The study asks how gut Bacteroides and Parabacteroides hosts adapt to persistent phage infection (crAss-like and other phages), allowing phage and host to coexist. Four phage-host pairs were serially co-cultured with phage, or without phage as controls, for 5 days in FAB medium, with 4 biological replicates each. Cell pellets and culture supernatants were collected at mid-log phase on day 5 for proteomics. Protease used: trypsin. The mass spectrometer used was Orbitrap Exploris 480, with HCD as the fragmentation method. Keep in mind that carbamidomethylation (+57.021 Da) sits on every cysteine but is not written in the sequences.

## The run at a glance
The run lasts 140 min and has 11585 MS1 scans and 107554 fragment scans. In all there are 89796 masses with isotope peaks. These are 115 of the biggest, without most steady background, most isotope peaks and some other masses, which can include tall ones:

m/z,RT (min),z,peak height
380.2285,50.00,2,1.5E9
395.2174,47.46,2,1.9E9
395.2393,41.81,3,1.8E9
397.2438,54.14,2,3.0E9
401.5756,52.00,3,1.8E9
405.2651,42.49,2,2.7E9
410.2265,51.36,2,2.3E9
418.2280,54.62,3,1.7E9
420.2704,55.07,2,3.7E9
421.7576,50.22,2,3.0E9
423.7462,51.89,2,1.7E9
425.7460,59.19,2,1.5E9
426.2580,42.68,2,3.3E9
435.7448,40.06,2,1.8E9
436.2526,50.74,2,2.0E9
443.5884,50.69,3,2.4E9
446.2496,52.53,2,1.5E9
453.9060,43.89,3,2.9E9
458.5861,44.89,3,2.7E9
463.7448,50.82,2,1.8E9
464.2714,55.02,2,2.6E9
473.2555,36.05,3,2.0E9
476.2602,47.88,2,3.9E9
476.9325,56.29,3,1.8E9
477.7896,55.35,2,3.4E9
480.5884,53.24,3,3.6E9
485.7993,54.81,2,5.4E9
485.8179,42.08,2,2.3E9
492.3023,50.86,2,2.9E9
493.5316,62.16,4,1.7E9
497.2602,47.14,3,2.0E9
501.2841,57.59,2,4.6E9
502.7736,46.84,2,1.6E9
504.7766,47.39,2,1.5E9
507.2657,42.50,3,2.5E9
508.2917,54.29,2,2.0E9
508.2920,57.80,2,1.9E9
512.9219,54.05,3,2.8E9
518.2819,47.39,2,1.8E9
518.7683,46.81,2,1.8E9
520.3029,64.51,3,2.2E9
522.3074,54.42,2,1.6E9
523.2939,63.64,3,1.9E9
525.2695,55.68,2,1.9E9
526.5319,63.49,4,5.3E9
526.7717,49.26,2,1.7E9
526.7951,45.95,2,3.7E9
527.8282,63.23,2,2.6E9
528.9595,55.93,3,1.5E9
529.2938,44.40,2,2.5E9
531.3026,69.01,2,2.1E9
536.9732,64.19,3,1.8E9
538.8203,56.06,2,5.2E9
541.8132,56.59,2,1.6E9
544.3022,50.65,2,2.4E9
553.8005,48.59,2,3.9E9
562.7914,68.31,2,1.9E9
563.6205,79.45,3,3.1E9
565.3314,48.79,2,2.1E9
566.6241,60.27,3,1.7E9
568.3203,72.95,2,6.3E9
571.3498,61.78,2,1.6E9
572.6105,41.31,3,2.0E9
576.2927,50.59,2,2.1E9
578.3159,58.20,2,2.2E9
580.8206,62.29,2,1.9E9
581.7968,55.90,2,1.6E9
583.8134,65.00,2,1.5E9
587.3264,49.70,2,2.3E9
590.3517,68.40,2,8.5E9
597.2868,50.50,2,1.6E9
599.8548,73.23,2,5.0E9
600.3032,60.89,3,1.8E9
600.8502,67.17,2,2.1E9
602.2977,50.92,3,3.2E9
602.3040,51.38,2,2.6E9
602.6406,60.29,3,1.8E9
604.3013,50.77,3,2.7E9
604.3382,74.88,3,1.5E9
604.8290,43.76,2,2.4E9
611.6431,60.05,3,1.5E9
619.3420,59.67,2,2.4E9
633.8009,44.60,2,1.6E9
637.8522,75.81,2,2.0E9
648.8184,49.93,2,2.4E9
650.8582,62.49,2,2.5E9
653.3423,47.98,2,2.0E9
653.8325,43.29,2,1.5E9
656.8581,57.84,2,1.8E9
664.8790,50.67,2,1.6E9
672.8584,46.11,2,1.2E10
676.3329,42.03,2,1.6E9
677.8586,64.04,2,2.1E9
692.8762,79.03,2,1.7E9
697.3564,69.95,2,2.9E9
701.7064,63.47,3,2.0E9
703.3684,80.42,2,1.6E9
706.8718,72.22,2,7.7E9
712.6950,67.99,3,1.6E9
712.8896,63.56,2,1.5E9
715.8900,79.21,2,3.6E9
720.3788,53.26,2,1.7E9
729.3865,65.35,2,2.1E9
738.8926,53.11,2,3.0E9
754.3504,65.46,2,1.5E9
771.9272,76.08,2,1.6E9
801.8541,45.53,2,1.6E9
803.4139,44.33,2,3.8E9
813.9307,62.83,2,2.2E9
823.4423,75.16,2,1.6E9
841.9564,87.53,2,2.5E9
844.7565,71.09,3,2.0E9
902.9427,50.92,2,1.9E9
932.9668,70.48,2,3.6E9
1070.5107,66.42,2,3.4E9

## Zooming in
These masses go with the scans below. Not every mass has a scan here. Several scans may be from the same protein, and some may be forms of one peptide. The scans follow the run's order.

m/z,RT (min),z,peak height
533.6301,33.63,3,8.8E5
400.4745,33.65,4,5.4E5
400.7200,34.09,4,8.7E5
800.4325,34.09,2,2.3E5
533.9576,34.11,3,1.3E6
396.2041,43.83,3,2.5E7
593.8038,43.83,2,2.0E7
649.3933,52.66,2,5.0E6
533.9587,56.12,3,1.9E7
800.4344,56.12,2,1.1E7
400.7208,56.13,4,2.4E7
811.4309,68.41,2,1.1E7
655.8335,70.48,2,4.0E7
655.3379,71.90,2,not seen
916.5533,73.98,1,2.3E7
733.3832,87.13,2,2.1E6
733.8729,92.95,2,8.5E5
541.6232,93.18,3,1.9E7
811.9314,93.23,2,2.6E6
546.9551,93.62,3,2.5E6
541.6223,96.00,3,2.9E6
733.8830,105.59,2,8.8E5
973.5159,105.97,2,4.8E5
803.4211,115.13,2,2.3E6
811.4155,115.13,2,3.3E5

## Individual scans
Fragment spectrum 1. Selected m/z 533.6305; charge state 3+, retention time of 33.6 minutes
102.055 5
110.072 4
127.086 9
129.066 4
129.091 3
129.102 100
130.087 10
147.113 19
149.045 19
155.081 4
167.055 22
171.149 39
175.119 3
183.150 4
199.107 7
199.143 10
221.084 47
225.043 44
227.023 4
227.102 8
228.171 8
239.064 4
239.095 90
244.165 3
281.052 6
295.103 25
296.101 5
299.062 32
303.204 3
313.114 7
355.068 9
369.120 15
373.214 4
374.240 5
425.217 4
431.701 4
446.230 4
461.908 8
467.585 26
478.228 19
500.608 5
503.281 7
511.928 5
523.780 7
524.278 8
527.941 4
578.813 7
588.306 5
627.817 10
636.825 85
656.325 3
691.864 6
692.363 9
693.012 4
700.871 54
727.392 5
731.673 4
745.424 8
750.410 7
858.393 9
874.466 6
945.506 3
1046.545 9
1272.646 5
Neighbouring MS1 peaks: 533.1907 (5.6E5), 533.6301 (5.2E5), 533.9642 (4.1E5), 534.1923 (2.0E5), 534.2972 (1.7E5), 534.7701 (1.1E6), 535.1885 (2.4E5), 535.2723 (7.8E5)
Leading candidate: VVKPETAENKEAGVK (99%)
Protein: Ribosome-associated translation inhibitor RaiA (raiA, A0A3E4L2F3, Bacteroides intestinalis)
Ions assigned:
- y1, 147.11
- y3, 303.20
- y4, 374.24
- y5, 503.28
- y7, 745.42
- y7^2+, 373.21
- y8, 874.47
- y9, 945.51
- y10, 1046.55
- y10^2+, 523.78
- y11^2+, 588.31
- y12, 1272.65
- y12^2+, 636.83
- y13^2+, 700.87
- y13^3+, 467.59
- y14^2+, 750.41
- y14^3+, 500.61
- b2, 199.14
- y1-H2O, 129.10
- y1-NH3, 130.09
- y2-H2O, 228.17
- y12-H2O^2+, 627.82
- y13-H2O^2+, 691.86
- y13-NH3^2+, 692.36
- a2, 171.15
- immonium E, 102.06
- y10^2+ isotope, 524.28

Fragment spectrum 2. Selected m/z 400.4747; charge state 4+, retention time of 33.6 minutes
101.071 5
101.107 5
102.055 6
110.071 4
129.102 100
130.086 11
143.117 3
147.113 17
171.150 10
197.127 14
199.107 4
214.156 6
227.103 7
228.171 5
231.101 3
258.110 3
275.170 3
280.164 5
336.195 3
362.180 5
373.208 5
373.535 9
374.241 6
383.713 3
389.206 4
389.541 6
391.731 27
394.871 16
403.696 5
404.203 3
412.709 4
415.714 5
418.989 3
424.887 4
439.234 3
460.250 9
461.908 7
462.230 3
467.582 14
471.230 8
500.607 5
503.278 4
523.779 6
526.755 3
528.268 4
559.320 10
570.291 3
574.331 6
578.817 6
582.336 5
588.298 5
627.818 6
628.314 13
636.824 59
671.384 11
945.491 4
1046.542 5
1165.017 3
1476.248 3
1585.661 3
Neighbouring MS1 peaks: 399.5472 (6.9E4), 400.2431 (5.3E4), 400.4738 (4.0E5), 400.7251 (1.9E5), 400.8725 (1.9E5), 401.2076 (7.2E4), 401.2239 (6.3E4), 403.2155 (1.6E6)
The same neutral mass as scan 1, in a different charge state and at about the same time. Shared peaks include that scan's y7^2+, y9, y10, y10^2+, y11^2+, y12^2+, y13^3+ and y14^3+.
Leading candidate: VVKPETAENKEAGVK (99%)
Protein: Ribosome-associated translation inhibitor RaiA (raiA, A0A3E4L2F3, Bacteroides intestinalis)
Ions assigned:
- y1, 147.11
- y4, 374.24
- y5, 503.28
- y7^2+, 373.21
- y9, 945.49
- y10, 1046.54
- y10^2+, 523.78
- y11^2+, 588.30
- y12^2+, 636.82
- y12^3+, 424.89
- y13^3+, 467.58
- y14^3+, 500.61
- y1-H2O, 129.10
- y1-NH3, 130.09
- y2-H2O, 228.17
- y12-H2O^2+, 627.82
- y12-NH3^2+, 628.31
- a2, 171.15
- int(EAG), 258.11
- immonium K, 101.11
- immonium E, 102.06

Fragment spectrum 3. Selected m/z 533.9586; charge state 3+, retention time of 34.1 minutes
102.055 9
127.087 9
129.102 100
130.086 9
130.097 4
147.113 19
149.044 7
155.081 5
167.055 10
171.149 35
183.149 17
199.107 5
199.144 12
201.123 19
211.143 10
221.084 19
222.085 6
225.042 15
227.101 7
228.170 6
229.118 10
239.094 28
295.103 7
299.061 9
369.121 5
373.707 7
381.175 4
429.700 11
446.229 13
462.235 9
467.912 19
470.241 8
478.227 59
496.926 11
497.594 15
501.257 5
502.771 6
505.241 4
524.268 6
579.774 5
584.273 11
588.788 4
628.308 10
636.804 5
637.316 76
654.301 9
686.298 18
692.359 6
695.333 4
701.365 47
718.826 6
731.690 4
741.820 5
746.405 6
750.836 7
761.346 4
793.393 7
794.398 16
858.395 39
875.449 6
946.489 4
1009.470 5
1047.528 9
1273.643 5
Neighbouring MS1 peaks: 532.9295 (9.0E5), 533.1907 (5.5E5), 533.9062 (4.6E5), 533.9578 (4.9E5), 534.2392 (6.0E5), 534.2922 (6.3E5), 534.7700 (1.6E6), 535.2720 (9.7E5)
Compared with scan 2, the neutral mass is about 0.98 Da heavier. Shared peaks include scan 2's y1. Moved by the same mass, divided by the ion's charge: scan 2's y7^2+ to 373.71, y9 to 946.49, y10 to 1047.53, y10^2+ to 524.27, y11^2+ to 588.79.
Leading candidate: VVKPETAEN[+0.9840]KEAGVK (90%)
Protein: Ribosome-associated translation inhibitor RaiA (raiA, A0A3E4L2F3, Bacteroides intestinalis)
Ions assigned:
- y1, 147.11
- y7, 746.41
- y7^2+, 373.71
- y8, 875.45
- y9, 946.49
- y10, 1047.53
- y10^2+, 524.27
- y11^2+, 588.79
- y12, 1273.64
- y12^2+, 637.32
- y13^2+, 701.37
- y13^3+, 467.91
- b2, 199.14
- y1-H2O, 129.10
- y1-NH3, 130.09
- y2-H2O, 228.17
- y11-H2O^2+, 579.77
- y12-H2O^2+, 628.31
- y13-H2O^2+, 692.36
- a2, 171.15
- immonium E, 102.06

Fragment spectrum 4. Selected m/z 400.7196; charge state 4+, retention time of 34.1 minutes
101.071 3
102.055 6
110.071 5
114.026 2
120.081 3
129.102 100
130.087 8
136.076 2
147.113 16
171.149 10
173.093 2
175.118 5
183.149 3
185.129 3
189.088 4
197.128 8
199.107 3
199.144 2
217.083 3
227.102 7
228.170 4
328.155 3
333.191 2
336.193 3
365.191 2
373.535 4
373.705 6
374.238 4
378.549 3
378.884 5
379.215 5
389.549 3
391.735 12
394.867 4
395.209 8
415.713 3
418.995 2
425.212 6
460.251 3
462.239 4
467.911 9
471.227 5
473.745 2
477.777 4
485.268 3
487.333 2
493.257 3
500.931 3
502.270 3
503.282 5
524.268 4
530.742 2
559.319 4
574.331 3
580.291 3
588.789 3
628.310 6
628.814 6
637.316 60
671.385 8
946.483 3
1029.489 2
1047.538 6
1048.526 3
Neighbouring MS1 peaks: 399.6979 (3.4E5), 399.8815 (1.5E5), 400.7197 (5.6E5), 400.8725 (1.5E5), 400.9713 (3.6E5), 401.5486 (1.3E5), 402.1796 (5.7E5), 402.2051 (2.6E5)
Same neutral mass as scan 3, at another charge and at about the same time. The peaks in common include that scan's y1, y7^2+, y9, y10, y10^2+, y11^2+, y12^2+ and y13^3+.
Leading candidate: VVKPETAEN[+0.9840]KEAGVK (98%)
Protein: Ribosome-associated translation inhibitor RaiA (raiA, A0A3E4L2F3, Bacteroides intestinalis)
Ions assigned:
- y1, 147.11
- y4, 374.24
- y5, 503.28
- y7^2+, 373.71
- y9, 946.48
- y9^2+, 473.75
- y10, 1047.54
- y10^2+, 524.27
- y11^2+, 588.79
- y12^2+, 637.32
- y12^3+, 425.21
- y13^3+, 467.91
- y14^3+, 500.93
- b2, 199.14
- y1-H2O, 129.10
- y1-NH3, 130.09
- y2-H2O, 228.17
- y5-H2O, 485.27
- y7-NH3^2+, 365.19
- y12-H2O^2+, 628.31
- a2, 171.15
- immonium E, 102.06
- y12-H2O^2+ isotope, 628.81

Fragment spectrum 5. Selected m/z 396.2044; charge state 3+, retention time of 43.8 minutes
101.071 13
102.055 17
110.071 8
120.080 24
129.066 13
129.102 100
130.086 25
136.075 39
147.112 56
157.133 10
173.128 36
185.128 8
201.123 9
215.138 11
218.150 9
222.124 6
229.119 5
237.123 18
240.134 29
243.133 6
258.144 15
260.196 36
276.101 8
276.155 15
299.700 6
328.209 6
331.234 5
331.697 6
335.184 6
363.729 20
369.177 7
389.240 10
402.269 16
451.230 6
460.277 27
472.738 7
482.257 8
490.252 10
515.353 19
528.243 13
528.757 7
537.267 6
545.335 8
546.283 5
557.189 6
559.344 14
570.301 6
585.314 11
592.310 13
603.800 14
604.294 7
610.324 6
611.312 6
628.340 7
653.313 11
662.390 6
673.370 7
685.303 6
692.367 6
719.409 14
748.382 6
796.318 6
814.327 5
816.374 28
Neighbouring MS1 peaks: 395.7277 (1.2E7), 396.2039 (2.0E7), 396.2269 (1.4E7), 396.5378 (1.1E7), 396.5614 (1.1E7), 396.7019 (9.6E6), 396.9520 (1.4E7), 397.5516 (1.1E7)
Leading candidate: LEKYYDDIK (99%)
Protein: Ribosome-associated translation inhibitor RaiA (raiA, A0A3E4L2F3, Bacteroides intestinalis)
Ions assigned:
- y1, 147.11
- y2, 260.20
- y4, 490.25
- y5, 653.31
- y6, 816.37
- y7^2+, 472.74
- b2, 243.13
- y1-H2O, 129.10
- y1-NH3, 130.09
- a2, 215.14
- int(YYDD), 557.19
- immonium E, 102.06
- immonium Y, 136.08
Probably mixed in: AGM[+15.9949]IALAK [z=2] - b2 129.07, y2 218.15, b3 276.10, y3 331.23, y4 402.27, y5 515.35, y6 662.39, y7 719.41

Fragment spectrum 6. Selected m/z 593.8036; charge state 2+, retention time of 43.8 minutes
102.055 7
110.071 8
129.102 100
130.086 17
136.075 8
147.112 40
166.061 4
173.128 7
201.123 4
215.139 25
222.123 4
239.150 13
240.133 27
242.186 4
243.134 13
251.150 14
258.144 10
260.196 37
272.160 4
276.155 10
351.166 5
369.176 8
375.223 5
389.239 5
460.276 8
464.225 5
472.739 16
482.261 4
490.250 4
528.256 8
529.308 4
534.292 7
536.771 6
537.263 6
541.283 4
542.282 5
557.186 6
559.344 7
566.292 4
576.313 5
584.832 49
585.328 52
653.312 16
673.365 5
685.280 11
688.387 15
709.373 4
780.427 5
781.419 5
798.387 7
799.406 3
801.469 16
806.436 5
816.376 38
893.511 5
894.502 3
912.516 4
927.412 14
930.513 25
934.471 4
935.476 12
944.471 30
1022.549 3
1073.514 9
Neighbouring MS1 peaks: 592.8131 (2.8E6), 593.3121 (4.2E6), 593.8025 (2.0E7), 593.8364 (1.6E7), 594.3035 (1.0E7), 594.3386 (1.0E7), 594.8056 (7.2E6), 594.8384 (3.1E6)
Same neutral mass as scan 5, in a different charge state and at about the same time. The peaks in common include scan 5's b2, y1, y2, y4, y5, y6 and y7^2+.
Leading candidate: LEKYYDDIK (99%)
Protein: Ribosome-associated translation inhibitor RaiA (raiA, A0A3E4L2F3, Bacteroides intestinalis)
Ions assigned:
- y1, 147.11
- y2, 260.20
- y3, 375.22
- y4, 490.25
- y5, 653.31
- y6, 816.38
- y7, 944.47
- y7^2+, 472.74
- y8, 1073.51
- y8^2+, 537.26
- b2, 243.13
- b4, 534.29
- b7, 927.41
- y1-H2O, 129.10
- y1-NH3, 130.09
- y2-H2O, 242.19
- y7-NH3^2+, 464.23
- y8-H2O^2+, 528.26
- a2, 215.14
- int(YYDD), 557.19
- immonium E, 102.06
- immonium Y, 136.08
Probably mixed in: QKEIEVAIEK [z=2] - y2 276.16, y3 389.24, y4 460.28, y5 559.34, y6 688.39, y7 801.47, y8 930.51

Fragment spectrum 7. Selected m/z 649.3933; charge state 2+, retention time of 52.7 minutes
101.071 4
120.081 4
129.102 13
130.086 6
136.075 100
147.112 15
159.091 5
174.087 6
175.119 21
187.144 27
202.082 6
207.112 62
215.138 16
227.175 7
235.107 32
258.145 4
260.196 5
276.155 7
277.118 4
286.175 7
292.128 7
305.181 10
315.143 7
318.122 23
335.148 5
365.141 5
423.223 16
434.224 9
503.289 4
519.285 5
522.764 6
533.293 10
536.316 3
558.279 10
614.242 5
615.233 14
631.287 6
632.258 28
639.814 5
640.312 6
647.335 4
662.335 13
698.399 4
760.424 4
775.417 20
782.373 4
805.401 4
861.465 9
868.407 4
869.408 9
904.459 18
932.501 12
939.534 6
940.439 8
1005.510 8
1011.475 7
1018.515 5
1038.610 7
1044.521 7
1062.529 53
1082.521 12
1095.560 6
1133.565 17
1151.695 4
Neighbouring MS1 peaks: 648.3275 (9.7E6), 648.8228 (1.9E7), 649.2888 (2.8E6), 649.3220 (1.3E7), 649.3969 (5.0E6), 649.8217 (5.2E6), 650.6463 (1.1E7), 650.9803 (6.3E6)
Leading candidate: unidentified
A peptide near this m/z would explain some peaks: YAGTELEVEGTK [z=2] - y1 147.11, b2 235.11, b3 292.13, y3 305.18, y4 434.22, y5 533.29, y6 662.34, y7 775.42, y8 904.46, y9 1005.51, y10 1062.53, y11 1133.57

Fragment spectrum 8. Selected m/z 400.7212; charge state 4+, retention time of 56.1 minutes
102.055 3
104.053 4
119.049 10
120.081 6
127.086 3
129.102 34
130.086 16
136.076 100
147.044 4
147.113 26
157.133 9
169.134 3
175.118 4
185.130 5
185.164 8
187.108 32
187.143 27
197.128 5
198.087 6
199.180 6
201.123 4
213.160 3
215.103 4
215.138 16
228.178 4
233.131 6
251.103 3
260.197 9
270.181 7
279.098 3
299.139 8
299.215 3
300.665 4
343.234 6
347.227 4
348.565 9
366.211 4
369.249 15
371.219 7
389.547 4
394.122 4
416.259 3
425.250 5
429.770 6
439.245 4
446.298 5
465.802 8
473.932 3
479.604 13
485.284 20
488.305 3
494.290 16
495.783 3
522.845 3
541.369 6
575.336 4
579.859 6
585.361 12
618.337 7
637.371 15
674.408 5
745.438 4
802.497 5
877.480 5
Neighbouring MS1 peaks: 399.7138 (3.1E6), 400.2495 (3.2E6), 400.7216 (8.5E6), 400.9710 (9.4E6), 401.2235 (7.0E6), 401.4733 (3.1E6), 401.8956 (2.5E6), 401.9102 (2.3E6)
Leading candidate: YYDDIKKVEVSLK (99%)
Protein: Ribosome-associated translation inhibitor RaiA (raiA, A0A3E4L2F3, Bacteroides intestinalis)
Ions assigned:
- y1, 147.11
- y2, 260.20
- y3, 347.23
- y4, 446.30
- y5, 575.34
- y6, 674.41
- y7, 802.50
- y8^2+, 465.80
- y9^3+, 348.57
- y10^2+, 579.86
- y11^2+, 637.37
- y11^3+, 425.25
- y12^3+, 479.60
- y1-H2O, 129.10
- y1-NH3, 130.09
- y4-NH3^2+, 215.14
- a2, 299.14
- int(VS), 187.11
- int(SL), 201.12
- int(YD-CO), 251.10
- int(YD), 279.10
- int(YDD), 394.12
- immonium E, 102.06
- immonium Y, 136.08

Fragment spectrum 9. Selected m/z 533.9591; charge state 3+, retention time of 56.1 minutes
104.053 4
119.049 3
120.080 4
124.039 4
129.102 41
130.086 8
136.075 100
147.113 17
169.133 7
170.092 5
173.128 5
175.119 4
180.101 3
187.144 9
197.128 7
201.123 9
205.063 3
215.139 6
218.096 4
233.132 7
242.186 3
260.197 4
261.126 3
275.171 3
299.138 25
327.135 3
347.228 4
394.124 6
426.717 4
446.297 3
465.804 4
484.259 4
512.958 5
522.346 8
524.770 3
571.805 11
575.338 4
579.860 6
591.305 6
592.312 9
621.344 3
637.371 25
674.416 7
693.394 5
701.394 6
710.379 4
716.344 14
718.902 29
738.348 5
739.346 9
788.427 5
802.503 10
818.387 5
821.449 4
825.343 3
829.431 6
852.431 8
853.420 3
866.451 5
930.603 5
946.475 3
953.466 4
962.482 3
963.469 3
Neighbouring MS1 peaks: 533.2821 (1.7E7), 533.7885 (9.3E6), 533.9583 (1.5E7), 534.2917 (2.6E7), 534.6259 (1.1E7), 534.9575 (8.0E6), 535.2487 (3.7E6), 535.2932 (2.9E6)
The same neutral mass as scan 8, in a different charge state and at about the same time. Shared peaks include scan 8's y3, y4, y5, y6, y7, y8^2+, y10^2+ and y11^2+.
Leading candidate: YYDDIKKVEVSLK (99%)
Protein: Ribosome-associated translation inhibitor RaiA (raiA, A0A3E4L2F3, Bacteroides intestinalis)
Ions assigned:
- y1, 147.11
- y2, 260.20
- y3, 347.23
- y4, 446.30
- y5, 575.34
- y6, 674.42
- y7, 802.50
- y8, 930.60
- y8^2+, 465.80
- y9^2+, 522.35
- y10^2+, 579.86
- y11^2+, 637.37
- y12^2+, 718.90
- b2, 327.14
- y1-H2O, 129.10
- y1-NH3, 130.09
- y2-H2O, 242.19
- y4-NH3^2+, 215.14
- a2, 299.14
- int(SL-CO), 173.13
- int(SL), 201.12
- int(YDD), 394.12
- immonium Y, 136.08

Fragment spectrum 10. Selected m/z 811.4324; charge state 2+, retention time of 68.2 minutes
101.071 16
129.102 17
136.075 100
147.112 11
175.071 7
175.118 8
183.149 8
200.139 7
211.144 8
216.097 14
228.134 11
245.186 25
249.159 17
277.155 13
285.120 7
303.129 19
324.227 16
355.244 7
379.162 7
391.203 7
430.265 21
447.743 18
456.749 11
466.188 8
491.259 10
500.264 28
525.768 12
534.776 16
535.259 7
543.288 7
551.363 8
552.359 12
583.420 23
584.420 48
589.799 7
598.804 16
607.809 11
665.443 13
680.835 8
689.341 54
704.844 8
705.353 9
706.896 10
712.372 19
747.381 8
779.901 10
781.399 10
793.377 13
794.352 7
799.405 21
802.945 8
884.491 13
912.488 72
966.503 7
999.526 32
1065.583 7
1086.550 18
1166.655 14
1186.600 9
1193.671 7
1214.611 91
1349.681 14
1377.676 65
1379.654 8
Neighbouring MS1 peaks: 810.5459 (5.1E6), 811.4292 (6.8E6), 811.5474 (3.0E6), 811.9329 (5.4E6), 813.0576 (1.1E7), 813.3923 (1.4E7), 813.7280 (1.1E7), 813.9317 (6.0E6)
Leading candidate: RVVNNESISSQYII (99%)
Protein: ribose-phosphate diphosphokinase (HMPREF2531_02219, A0A139LI78, Bacteroides intestinalis)
Ions assigned:
- y2, 245.19
- b3, 355.24
- b6, 712.37
- b7, 799.41
- b8, 912.49
- b8^2+, 456.75
- b9, 999.53
- b9^2+, 500.26
- b10, 1086.55
- b11, 1214.61
- b11^2+, 607.81
- b12, 1377.68
- b12^2+, 689.34
- b7-H2O, 781.40
- b7-H2O^2+, 391.20
- b8-H2O^2+, 447.74
- b9-H2O^2+, 491.26
- b10-H2O^2+, 534.78
- b11-H2O^2+, 598.80
- a8, 884.49
- a12, 1349.68
- int(SS), 175.07
- int(SQ), 216.10
- int(YI-CO), 249.16
- int(YI), 277.16
- int(SSQ-H2O), 285.12
- int(SSQ), 303.13
- int(SQY), 379.16
- immonium Q, 101.07
- immonium Y, 136.08

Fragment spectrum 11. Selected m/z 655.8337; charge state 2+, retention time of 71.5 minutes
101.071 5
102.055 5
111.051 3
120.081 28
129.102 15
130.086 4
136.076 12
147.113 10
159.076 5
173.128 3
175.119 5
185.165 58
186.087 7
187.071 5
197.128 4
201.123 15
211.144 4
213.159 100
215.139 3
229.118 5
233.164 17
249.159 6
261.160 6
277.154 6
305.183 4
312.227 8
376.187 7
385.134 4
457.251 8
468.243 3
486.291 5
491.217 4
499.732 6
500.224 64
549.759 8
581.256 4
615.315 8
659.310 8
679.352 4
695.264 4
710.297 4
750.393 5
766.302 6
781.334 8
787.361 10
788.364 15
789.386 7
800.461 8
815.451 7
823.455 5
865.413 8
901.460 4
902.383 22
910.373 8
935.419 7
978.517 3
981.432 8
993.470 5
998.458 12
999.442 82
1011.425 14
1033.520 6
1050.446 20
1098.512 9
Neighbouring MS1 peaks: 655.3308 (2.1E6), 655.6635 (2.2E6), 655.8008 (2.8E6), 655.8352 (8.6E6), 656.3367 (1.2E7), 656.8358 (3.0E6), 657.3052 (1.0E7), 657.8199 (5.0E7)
Leading candidate: VIVPN[+0.9840]GDFYASK (99%)
Protein: Ribosome-associated translation inhibitor RaiA (raiA, A0A3E4L2F3, Bacteroides intestinalis)
Ions assigned:
- y1, 147.11
- y3, 305.18
- y4, 468.24
- y5, 615.32
- y7, 787.36
- y8, 902.38
- y9, 999.44
- y9^2+, 500.22
- y10, 1098.51
- y10^2+, 549.76
- b2, 213.16
- b3, 312.23
- y1-H2O, 129.10
- y1-NH3, 130.09
- y9-H2O, 981.43
- y9-H2O^2+, 491.22
- a2, 185.17
- int(AS), 159.08
- int(VP), 197.13
- int(PN[+0.9840]GD), 385.13
- int(PN[+0.9840]GDFY), 695.26
- immonium F, 120.08
- immonium Y, 136.08

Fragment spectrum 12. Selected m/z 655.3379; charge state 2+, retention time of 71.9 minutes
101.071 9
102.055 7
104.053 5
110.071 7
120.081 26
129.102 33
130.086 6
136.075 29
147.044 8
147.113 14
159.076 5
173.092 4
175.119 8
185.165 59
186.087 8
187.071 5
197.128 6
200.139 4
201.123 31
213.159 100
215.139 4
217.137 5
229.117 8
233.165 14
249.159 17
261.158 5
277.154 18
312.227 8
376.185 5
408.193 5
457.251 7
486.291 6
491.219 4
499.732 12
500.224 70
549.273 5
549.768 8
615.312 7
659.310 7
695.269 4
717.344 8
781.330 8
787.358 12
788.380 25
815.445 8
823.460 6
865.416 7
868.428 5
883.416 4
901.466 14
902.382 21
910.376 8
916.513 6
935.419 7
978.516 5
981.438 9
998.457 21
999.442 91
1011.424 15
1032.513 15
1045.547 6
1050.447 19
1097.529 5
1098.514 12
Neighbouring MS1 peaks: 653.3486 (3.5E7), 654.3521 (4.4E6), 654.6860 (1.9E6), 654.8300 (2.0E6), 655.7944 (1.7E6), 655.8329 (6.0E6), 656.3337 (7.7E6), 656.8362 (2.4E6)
Against scan 11, this peptide measures about 0.99 Da lighter. Recurring here: that scan's b2, b3, y1, y5 and y7. Shifted by that mass, divided by the ion's charge: scan 11's y9 to 998.46, y9^2+ to 499.73, y10 to 1097.53.
Leading candidate: VIVPNGDFYASK (90%)
Protein: Ribosome-associated translation inhibitor RaiA (raiA, A0A3E4L2F3, Bacteroides intestinalis)
Ions assigned:
- y1, 147.11
- y5, 615.31
- y7, 787.36
- y9, 998.46
- y9^2+, 499.73
- y10, 1097.53
- b2, 213.16
- b3, 312.23
- y1-H2O, 129.10
- y1-NH3, 130.09
- y9-NH3, 981.44
- y9-NH3^2+, 491.22
- a2, 185.17
- immonium F, 120.08
- immonium Y, 136.08

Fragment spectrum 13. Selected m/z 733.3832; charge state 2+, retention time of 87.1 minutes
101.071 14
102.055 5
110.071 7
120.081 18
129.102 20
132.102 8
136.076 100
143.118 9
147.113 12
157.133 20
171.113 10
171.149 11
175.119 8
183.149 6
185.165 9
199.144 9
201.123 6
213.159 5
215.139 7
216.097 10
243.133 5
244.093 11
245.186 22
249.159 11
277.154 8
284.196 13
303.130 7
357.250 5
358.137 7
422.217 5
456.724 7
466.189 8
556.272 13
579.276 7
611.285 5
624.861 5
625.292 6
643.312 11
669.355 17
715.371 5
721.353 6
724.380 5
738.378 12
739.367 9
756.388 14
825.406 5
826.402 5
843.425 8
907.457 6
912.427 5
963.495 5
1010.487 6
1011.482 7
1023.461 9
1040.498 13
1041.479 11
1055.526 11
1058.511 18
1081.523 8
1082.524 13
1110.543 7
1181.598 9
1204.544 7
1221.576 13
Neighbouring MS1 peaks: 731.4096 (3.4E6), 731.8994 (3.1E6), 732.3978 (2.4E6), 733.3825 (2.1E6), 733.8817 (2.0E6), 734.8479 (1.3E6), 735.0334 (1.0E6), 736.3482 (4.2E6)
Compared with scan 10, the neutral mass is about 156.10 Da lighter. Recurring here: scan 10's y2. Shifted by that mass: scan 10's b3 to 199.14 (b2 here), b6 to 556.27 (b5 here), b8 to 756.39 (b7 here), b9 to 843.43 (b8 here), b11 to 1058.51 (b10 here).
Leading candidate: VVNNESISSQYII (99%)
Protein: ribose-phosphate diphosphokinase (HMPREF2531_02219, A0A139LI78, Bacteroides intestinalis)
Ions assigned:
- y1, 132.10
- y2, 245.19
- b2, 199.14
- b5, 556.27
- b7, 756.39
- b8, 843.43
- b10, 1058.51
- b11, 1221.58
- b6-H2O, 625.29
- b7-H2O, 738.38
- b7-NH3, 739.37
- b8-H2O, 825.41
- b8-NH3, 826.40
- b10-H2O, 1040.50
- b10-NH3, 1041.48
- b11-NH3, 1204.54
- a2, 171.15
- precursor-H2O^2+, 724.38
- int(SI), 201.12
- int(SQ), 216.10
- int(NE), 244.09
- int(YI-CO), 249.16
- int(YI), 277.15
- int(SSQ), 303.13
- int(NNE), 358.14
- immonium Q, 101.07
- immonium E, 102.06
- immonium Y, 136.08

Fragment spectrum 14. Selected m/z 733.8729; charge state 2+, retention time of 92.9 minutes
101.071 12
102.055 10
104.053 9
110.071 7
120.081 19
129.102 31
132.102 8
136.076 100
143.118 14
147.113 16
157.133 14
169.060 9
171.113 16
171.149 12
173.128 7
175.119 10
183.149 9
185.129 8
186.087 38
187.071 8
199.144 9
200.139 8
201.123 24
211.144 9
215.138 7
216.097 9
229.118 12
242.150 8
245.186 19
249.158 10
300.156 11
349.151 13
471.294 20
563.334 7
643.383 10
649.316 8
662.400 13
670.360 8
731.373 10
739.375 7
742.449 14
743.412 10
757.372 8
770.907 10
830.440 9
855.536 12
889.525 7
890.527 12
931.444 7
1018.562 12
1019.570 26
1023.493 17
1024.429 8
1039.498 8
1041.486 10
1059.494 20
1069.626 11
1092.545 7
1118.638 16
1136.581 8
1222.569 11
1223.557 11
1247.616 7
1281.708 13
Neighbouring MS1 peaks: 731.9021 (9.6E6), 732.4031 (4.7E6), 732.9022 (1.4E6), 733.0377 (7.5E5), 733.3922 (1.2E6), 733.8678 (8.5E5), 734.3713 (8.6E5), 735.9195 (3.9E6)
Leading candidate: VVNN[+0.9840]ESISSQYII (40%); VVN[+0.9840]NESISSQYII (40%); anything else (20%)
Same sequence; the site is what is uncertain.
Protein: ribose-phosphate diphosphokinase (HMPREF2531_02219, A0A139LI78, Bacteroides intestinalis), if the peptide is right
Ions assigned (best match):
- y1, 132.10
- y2, 245.19
- b2, 199.14
- b7, 757.37
- b9, 931.44
- b10, 1059.49
- b11, 1222.57
- b10-H2O, 1041.49
- a2, 171.15
- immonium Q, 101.07
- immonium E, 102.06
- immonium Y, 136.08

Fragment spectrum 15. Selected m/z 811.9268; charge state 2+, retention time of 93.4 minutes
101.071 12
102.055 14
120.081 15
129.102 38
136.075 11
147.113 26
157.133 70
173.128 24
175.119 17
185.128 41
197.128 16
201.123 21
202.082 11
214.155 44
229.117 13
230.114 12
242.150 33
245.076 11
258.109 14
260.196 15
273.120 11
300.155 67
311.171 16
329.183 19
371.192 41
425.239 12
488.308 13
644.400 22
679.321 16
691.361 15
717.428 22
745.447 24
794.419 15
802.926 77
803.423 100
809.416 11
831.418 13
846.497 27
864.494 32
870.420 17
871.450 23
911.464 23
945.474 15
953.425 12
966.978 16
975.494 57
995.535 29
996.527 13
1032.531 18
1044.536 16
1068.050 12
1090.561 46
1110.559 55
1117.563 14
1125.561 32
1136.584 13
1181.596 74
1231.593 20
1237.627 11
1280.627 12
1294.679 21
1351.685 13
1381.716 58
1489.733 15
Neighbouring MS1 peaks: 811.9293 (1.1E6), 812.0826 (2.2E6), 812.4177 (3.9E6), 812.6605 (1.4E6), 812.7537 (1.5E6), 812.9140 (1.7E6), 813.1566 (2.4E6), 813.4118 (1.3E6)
Leading candidate: QLSIADMFAETIKR (90%)
Protein: ribose-phosphate diphosphokinase (HMPREF2531_02219, A0A139LI78, Bacteroides intestinalis)
Ions assigned:
- y1, 175.12
- y6, 717.43
- y7, 864.49
- y8, 995.54
- y9, 1110.56
- y10, 1181.60
- y11, 1294.68
- y12, 1381.72
- y12^2+, 691.36
- b2, 242.15
- b3, 329.18
- b3-H2O, 311.17
- b4-NH3, 425.24
- a1, 101.07
- a2, 214.16
- precursor-H2O^2+, 802.93
- precursor-NH3^2+, 803.42
- int(LS-CO), 173.13
- int(LS), 201.12
- immonium E, 102.06
- immonium F, 120.08
Probably mixed in: ALDALEGFKGDNIDETTGVDIIK [z=3] - y1 147.11, b2 185.13, y2 260.20, b3 300.16, b4 371.19, y4 488.31, y6 644.40, y7 745.45, y8 846.50, y10 1090.56, b12 1231.59, y14 1489.73

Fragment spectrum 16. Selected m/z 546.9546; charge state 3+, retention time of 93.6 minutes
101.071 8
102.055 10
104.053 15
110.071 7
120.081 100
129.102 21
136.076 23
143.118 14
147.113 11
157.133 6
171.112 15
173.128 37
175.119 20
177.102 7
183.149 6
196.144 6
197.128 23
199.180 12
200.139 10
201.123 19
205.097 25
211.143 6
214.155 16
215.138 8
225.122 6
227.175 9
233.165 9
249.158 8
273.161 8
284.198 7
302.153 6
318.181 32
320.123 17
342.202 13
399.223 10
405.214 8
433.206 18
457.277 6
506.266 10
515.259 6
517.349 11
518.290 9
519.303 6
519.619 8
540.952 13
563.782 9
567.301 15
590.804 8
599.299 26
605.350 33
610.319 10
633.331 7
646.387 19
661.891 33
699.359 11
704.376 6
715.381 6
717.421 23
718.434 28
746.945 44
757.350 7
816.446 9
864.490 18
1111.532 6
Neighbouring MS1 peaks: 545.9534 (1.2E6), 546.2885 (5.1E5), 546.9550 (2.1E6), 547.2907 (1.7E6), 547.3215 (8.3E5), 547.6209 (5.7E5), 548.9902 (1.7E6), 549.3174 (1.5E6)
Against scan 15, the neutral mass is about 16.00 Da heavier. Recurring here: that scan's y1, y6 and y7. Moved by the same mass, divided by the ion's charge: scan 15's y12^2+ to 699.36.
Leading candidate: QLSIADM[+15.9949]FAETIKR (99%)
Protein: ribose-phosphate diphosphokinase (HMPREF2531_02219, A0A139LI78, Bacteroides intestinalis)
Ions assigned:
- y1, 175.12
- y4, 517.35
- y5, 646.39
- y6, 717.42
- y7, 864.49
- y8^2+, 506.27
- y9^2+, 563.78
- y10^2+, 599.30
- y12^2+, 699.36
- y3-NH3^2+, 200.14
- y10-CH4SO^2+, 567.30
- b2-NH3, 225.12
- b6-H2O, 610.32
- b7-H2O, 757.35
- a1, 101.07
- a2, 214.16
- precursor-H2O^3+, 540.95
- immonium E, 102.06
- immonium M, 104.05
- immonium F, 120.08

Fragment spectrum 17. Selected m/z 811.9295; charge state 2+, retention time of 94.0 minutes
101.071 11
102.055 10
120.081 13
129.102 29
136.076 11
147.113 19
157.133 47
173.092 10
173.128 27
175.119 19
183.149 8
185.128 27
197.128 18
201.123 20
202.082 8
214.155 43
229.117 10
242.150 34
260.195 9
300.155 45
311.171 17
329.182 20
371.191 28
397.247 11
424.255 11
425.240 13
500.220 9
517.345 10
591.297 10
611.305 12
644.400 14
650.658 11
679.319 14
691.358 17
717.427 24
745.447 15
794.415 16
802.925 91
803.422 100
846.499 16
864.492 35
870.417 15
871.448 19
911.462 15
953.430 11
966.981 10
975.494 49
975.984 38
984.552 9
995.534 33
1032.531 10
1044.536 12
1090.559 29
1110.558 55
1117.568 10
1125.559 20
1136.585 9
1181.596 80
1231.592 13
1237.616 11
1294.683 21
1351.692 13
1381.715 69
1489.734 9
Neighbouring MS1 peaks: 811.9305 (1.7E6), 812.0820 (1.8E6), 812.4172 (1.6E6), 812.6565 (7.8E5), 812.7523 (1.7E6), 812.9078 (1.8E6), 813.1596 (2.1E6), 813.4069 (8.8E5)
Same precursor as scan 15. The peaks in common include scan 15's y6, y7, y8, y9, y10, y11, y12 and y12^2+.
Leading candidate: QLSIADMFAETIKR (99%)
Protein: ribose-phosphate diphosphokinase (HMPREF2531_02219, A0A139LI78, Bacteroides intestinalis)
Ions assigned:
- y1, 175.12
- y4, 517.35
- y6, 717.43
- y7, 864.49
- y8, 995.53
- y9, 1110.56
- y10, 1181.60
- y10^2+, 591.30
- y11, 1294.68
- y12, 1381.72
- y12^2+, 691.36
- b2, 242.15
- b3, 329.18
- b3-H2O, 311.17
- b4-H2O, 424.26
- b4-NH3, 425.24
- b6-NH3, 611.31
- a1, 101.07
- a2, 214.16
- precursor-H2O^2+, 802.93
- precursor-NH3^2+, 803.42
- int(LS-CO), 173.13
- int(LS), 201.12
- immonium E, 102.06
- immonium F, 120.08
Probably mixed in: ALDALEGFKGDNIDETTGVDIIK [z=3] - y1 147.11, b2 185.13, y2 260.20, b3 300.16, b4 371.19, y6 644.40, y7 745.45, y10 1090.56, b12 1231.59, y14 1489.73

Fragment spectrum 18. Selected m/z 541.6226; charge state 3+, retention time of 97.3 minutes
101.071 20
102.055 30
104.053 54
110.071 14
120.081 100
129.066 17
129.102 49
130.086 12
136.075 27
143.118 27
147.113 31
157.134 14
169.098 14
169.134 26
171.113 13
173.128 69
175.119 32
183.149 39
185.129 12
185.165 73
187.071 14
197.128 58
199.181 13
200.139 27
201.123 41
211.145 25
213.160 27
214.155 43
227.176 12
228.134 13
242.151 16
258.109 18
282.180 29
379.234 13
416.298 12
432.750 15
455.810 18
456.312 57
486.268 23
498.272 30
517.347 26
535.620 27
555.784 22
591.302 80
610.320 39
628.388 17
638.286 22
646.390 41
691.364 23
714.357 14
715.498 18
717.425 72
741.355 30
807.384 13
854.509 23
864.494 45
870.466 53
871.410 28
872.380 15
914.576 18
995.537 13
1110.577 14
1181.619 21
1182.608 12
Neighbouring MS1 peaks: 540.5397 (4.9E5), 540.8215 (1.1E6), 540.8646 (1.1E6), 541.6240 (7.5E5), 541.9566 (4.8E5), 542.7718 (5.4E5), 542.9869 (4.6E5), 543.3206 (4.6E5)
The same neutral mass as scan 17, in a different charge state, but 3 min later. Shared peaks include that scan's y1, y4, y6, y7, y8, y9, y10^2+ and y12^2+.
Leading candidate: QLSIADMFAETIKR (99%)
Protein: ribose-phosphate diphosphokinase (HMPREF2531_02219, A0A139LI78, Bacteroides intestinalis)
Ions assigned:
- y1, 175.12
- y3, 416.30
- y4, 517.35
- y5, 646.39
- y6, 717.43
- y7, 864.49
- y7^2+, 432.75
- y8, 995.54
- y8^2+, 498.27
- y9, 1110.58
- y9^2+, 555.78
- y10^2+, 591.30
- y12^2+, 691.36
- b2, 242.15
- y3-NH3^2+, 200.14
- y5-H2O, 628.39
- b6-H2O, 610.32
- b7-H2O, 741.36
- a1, 101.07
- a2, 214.16
- precursor-H2O^3+, 535.62
- int(IA-CO), 157.13
- int(LS-CO), 173.13
- int(IA), 185.13
- int(AD), 187.07
- int(LS), 201.12
- immonium E, 102.06
- immonium M, 104.05
- immonium F, 120.08

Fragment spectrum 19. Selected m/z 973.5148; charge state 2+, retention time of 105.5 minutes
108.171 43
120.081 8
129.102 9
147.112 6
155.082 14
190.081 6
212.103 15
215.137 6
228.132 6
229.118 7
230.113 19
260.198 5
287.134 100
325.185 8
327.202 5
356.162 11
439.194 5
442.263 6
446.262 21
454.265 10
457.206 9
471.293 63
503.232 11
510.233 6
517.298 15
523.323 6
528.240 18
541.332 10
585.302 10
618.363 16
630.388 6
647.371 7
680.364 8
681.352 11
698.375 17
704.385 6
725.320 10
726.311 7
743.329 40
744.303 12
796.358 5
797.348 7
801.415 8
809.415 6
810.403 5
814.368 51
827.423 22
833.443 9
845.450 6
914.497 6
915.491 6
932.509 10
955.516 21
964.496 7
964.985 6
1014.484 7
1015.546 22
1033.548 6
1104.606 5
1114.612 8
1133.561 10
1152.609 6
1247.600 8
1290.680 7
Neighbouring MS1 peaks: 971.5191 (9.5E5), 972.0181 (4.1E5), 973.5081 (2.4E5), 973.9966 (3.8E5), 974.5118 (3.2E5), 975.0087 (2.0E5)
Leading candidate: no confident match
A peptide near this m/z would explain some peaks: TLINVYEVTVAPNSGTPGN [z=2] - y2 190.08, b2 215.14, y3 287.13, b4 442.26, b5 541.33, y8 743.33, y9 814.37, b7 833.44, b8 932.51, y11 1014.48

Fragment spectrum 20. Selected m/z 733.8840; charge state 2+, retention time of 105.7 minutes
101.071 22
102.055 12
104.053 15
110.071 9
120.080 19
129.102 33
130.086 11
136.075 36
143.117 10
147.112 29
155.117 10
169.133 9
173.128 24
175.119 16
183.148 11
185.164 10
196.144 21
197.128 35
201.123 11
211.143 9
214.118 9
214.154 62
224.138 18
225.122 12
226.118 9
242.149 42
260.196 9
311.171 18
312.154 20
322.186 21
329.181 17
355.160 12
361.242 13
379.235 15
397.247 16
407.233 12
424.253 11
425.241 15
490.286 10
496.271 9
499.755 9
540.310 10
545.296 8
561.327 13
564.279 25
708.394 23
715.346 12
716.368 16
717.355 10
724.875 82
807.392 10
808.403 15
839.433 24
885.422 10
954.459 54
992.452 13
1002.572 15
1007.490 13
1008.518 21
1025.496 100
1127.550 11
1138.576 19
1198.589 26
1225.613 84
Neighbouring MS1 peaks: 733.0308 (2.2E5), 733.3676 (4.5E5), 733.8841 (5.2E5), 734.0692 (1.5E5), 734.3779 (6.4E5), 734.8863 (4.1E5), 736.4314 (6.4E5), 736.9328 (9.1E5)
Against scan 15, this peptide measures about 156.09 Da lighter. The peaks in common include scan 15's b2 and b3. Moved by the same mass: scan 15's y7 to 708.39 (y6 here), y8 to 839.43 (y7 here), y9 to 954.46 (y8 here), y10 to 1025.50 (y9 here), y11 to 1138.58 (y10 here).
Leading candidate: QLSIADMFAETIK (99%)
Protein: ribose-phosphate diphosphokinase (HMPREF2531_02219, A0A139LI78, Bacteroides intestinalis)
Ions assigned:
- y1, 147.11
- y2, 260.20
- y3, 361.24
- y4, 490.29
- y5, 561.33
- y6, 708.39
- y7, 839.43
- y8, 954.46
- y9, 1025.50
- y10, 1138.58
- y11, 1225.61
- b2, 242.15
- b3, 329.18
- y1-H2O, 129.10
- y1-NH3, 130.09
- y9-H2O, 1007.49
- b2-H2O, 224.14
- b2-NH3, 225.12
- b3-H2O, 311.17
- b3-NH3, 312.15
- b4-H2O, 424.25
- b4-NH3, 425.24
- b5-NH3, 496.27
- a1, 101.07
- a2, 214.15
- precursor-H2O^2+, 724.88
- int(LS-CO), 173.13
- int(LS), 201.12
- immonium E, 102.06
- immonium M, 104.05
- immonium F, 120.08

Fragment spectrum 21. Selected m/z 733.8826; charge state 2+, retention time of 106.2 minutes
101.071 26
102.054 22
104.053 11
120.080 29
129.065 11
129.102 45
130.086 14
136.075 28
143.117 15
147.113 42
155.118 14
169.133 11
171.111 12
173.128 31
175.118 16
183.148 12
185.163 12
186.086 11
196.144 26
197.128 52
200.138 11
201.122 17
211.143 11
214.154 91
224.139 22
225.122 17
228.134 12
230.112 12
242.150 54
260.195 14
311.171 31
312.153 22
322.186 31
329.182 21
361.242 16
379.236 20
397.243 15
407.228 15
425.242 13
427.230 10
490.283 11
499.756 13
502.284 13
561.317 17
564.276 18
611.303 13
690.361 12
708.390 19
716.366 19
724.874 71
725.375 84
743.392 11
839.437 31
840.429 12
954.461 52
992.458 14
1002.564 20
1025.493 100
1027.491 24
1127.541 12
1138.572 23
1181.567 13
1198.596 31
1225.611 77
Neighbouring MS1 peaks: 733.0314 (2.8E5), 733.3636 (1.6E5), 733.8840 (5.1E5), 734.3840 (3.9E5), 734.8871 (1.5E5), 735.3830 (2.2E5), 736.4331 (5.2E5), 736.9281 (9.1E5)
Same precursor as scan 20 and at about the same time. Shared peaks include scan 20's y4, y5, y6, y7, y8, y9, y10 and y11.
Leading candidate: QLSIADMFAETIK (99%)
Protein: ribose-phosphate diphosphokinase (HMPREF2531_02219, A0A139LI78, Bacteroides intestinalis)
Ions assigned:
- y1, 147.11
- y2, 260.20
- y3, 361.24
- y4, 490.28
- y5, 561.32
- y6, 708.39
- y7, 839.44
- y8, 954.46
- y9, 1025.49
- y10, 1138.57
- y11, 1225.61
- b2, 242.15
- b3, 329.18
- y1-H2O, 129.10
- y1-NH3, 130.09
- b2-H2O, 224.14
- b2-NH3, 225.12
- b3-H2O, 311.17
- b3-NH3, 312.15
- b4-NH3, 425.24
- b6-NH3, 611.30
- a1, 101.07
- a2, 214.15
- precursor-H2O^2+, 724.87
- precursor-NH3^2+, 725.38
- int(LS-CO), 173.13
- int(LS), 201.12
- immonium E, 102.05
- immonium M, 104.05
- immonium F, 120.08

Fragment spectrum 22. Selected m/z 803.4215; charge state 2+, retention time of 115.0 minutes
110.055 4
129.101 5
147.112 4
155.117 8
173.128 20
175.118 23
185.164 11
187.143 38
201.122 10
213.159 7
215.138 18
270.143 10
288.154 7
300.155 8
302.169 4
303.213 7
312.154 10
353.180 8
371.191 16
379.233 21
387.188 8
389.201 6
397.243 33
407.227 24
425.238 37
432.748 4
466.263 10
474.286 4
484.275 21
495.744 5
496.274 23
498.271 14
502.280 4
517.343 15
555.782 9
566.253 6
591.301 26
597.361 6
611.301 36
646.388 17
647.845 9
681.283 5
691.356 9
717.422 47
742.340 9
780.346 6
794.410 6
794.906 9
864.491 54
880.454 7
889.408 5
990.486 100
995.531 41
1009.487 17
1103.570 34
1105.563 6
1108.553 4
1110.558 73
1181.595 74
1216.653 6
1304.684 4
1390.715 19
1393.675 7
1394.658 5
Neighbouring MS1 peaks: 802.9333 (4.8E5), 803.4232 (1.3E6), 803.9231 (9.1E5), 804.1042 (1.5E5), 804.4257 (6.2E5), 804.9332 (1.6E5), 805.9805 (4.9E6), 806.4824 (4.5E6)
Relative to scan 15, the neutral mass is about 17.01 Da lighter. Shared peaks include that scan's y1, y6, y7, y8, y9, y10 and y12^2+.
Leading candidate: [-17.0265]-QLSIADMFAETIKR (99%)
Protein: ribose-phosphate diphosphokinase (HMPREF2531_02219, A0A139LI78, Bacteroides intestinalis)
Ions assigned:
- y1, 175.12
- y2, 303.21
- y4, 517.34
- y5, 646.39
- y6, 717.42
- y7, 864.49
- y7^2+, 432.75
- y8, 995.53
- y8^2+, 498.27
- y9, 1110.56
- y9^2+, 555.78
- y10, 1181.60
- y10^2+, 591.30
- y11^2+, 647.85
- y12^2+, 691.36
- b3, 312.15
- b4, 425.24
- b5, 496.27
- b6, 611.30
- b7, 742.34
- b8, 889.41
- b4-H2O, 407.23
- a4, 397.24
- precursor-H2O^2+, 794.41
- precursor-NH3^2+, 794.91
- int(LS-CO), 173.13
- int(LS), 201.12
- int(IAD), 300.16
- int(SIAD), 387.19
Probably mixed in: TISSILPIVDDFER [z=2] - b2 215.14, b3 302.17, b4 389.20, y4 566.25, y5 681.28, y6 780.35, y8 990.49, y9 1103.57, y10 1216.65, y12 1390.72

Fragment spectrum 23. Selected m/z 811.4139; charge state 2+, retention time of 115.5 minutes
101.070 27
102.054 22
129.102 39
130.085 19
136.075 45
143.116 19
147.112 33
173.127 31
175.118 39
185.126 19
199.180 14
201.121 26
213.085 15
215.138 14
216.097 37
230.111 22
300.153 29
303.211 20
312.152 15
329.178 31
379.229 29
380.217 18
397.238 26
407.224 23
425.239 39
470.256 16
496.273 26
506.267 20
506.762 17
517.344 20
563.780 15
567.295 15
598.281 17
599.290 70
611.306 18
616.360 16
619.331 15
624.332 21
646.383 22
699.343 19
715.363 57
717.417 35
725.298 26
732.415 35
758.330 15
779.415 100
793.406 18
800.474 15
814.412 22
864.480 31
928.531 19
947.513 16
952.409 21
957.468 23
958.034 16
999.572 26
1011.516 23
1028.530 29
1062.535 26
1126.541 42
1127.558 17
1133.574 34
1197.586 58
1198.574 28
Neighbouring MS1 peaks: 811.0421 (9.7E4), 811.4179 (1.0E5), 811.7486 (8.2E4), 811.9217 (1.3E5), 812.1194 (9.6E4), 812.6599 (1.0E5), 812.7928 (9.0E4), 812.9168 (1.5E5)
Compared with scan 22, the neutral mass is about 15.98 Da heavier. Shared peaks include scan 22's b5, b6, y1, y2, y4, y5, y6 and y7. Moved by the same mass, divided by the ion's charge: that scan's b7 to 758.33, y8 to 1011.52, y8^2+ to 506.27, y9 to 1126.54, y9^2+ to 563.78.
Leading candidate: [-17.0265]-QLSIADM[+15.9949]FAETIKR (99%)
Protein: ribose-phosphate diphosphokinase (HMPREF2531_02219, A0A139LI78, Bacteroides intestinalis)
Ions assigned:
- y1, 175.12
- y2, 303.21
- y4, 517.34
- y5, 646.38
- y6, 717.42
- y7, 864.48
- y8, 1011.52
- y8^2+, 506.27
- y9, 1126.54
- y9^2+, 563.78
- y10, 1197.59
- y10^2+, 599.29
- y12^2+, 699.34
- b3, 312.15
- b4, 425.24
- b5, 496.27
- b6, 611.31
- b7, 758.33
- y10-CH4SO^2+, 567.30
- b4-H2O, 407.22
- b13-H2O^2+, 715.36
- a4, 397.24
- precursor-CH4SO^2+, 779.42
- int(IAD), 300.15
- immonium Q, 101.07
- immonium E, 102.05

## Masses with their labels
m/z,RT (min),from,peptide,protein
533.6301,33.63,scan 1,VVKPETAENKEAGVK,raiA
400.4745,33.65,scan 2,VVKPETAENKEAGVK,raiA
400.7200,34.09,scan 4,VVKPETAEN[+0.9840]KEAGVK,raiA
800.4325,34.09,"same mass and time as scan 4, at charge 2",VVKPETAEN[+0.9840]KEAGVK,raiA
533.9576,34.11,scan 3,VVKPETAEN[+0.9840]KEAGVK,raiA
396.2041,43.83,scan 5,LEKYYDDIK,raiA
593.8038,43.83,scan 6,LEKYYDDIK,raiA
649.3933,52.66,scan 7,unlabelled,-
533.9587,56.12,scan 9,YYDDIKKVEVSLK,raiA
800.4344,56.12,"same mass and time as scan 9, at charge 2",YYDDIKKVEVSLK,raiA
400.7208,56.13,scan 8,YYDDIKKVEVSLK,raiA
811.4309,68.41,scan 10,RVVNNESISSQYII,ribose-phosphate diphosphokinase (A0A139LI78)
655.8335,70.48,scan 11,VIVPN[+0.9840]GDFYASK,raiA
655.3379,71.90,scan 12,VIVPNGDFYASK,raiA
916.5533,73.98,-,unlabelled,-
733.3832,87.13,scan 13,VVNNESISSQYII,ribose-phosphate diphosphokinase (A0A139LI78)
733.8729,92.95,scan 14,VVNN[+0.9840]ESISSQYII (only a guess),"ribose-phosphate diphosphokinase (A0A139LI78), if the peptide is right"
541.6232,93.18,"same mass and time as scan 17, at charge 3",QLSIADMFAETIKR,ribose-phosphate diphosphokinase (A0A139LI78)
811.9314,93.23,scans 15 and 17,QLSIADMFAETIKR,ribose-phosphate diphosphokinase (A0A139LI78)
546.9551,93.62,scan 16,QLSIADM[+15.9949]FAETIKR,ribose-phosphate diphosphokinase (A0A139LI78)
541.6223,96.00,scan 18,QLSIADMFAETIKR,ribose-phosphate diphosphokinase (A0A139LI78)
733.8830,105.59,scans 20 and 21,QLSIADMFAETIK,ribose-phosphate diphosphokinase (A0A139LI78)
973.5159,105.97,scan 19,unlabelled,-
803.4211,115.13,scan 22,[-17.0265]-QLSIADMFAETIKR,ribose-phosphate diphosphokinase (A0A139LI78)
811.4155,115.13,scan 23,[-17.0265]-QLSIADM[+15.9949]FAETIKR,ribose-phosphate diphosphokinase (A0A139LI78)

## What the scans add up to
- Scans 1, 2, 3, 4, 5, 6, 8, 9, 11 and 12: 4 peptides of Ribosome-associated translation inhibitor RaiA (raiA, A0A3E4L2F3, Bacteroides intestinalis). These scans cover residues 27-69 of its 99 residues.
- Scans 10, 13, 15, 16, 17, 18, 20, 21, 22 and 23: 4 peptides of ribose-phosphate diphosphokinase (HMPREF2531_02219, A0A139LI78, Bacteroides intestinalis). These scans cover residues 286-312 of its 312 residues. Scan 14 may belong here too.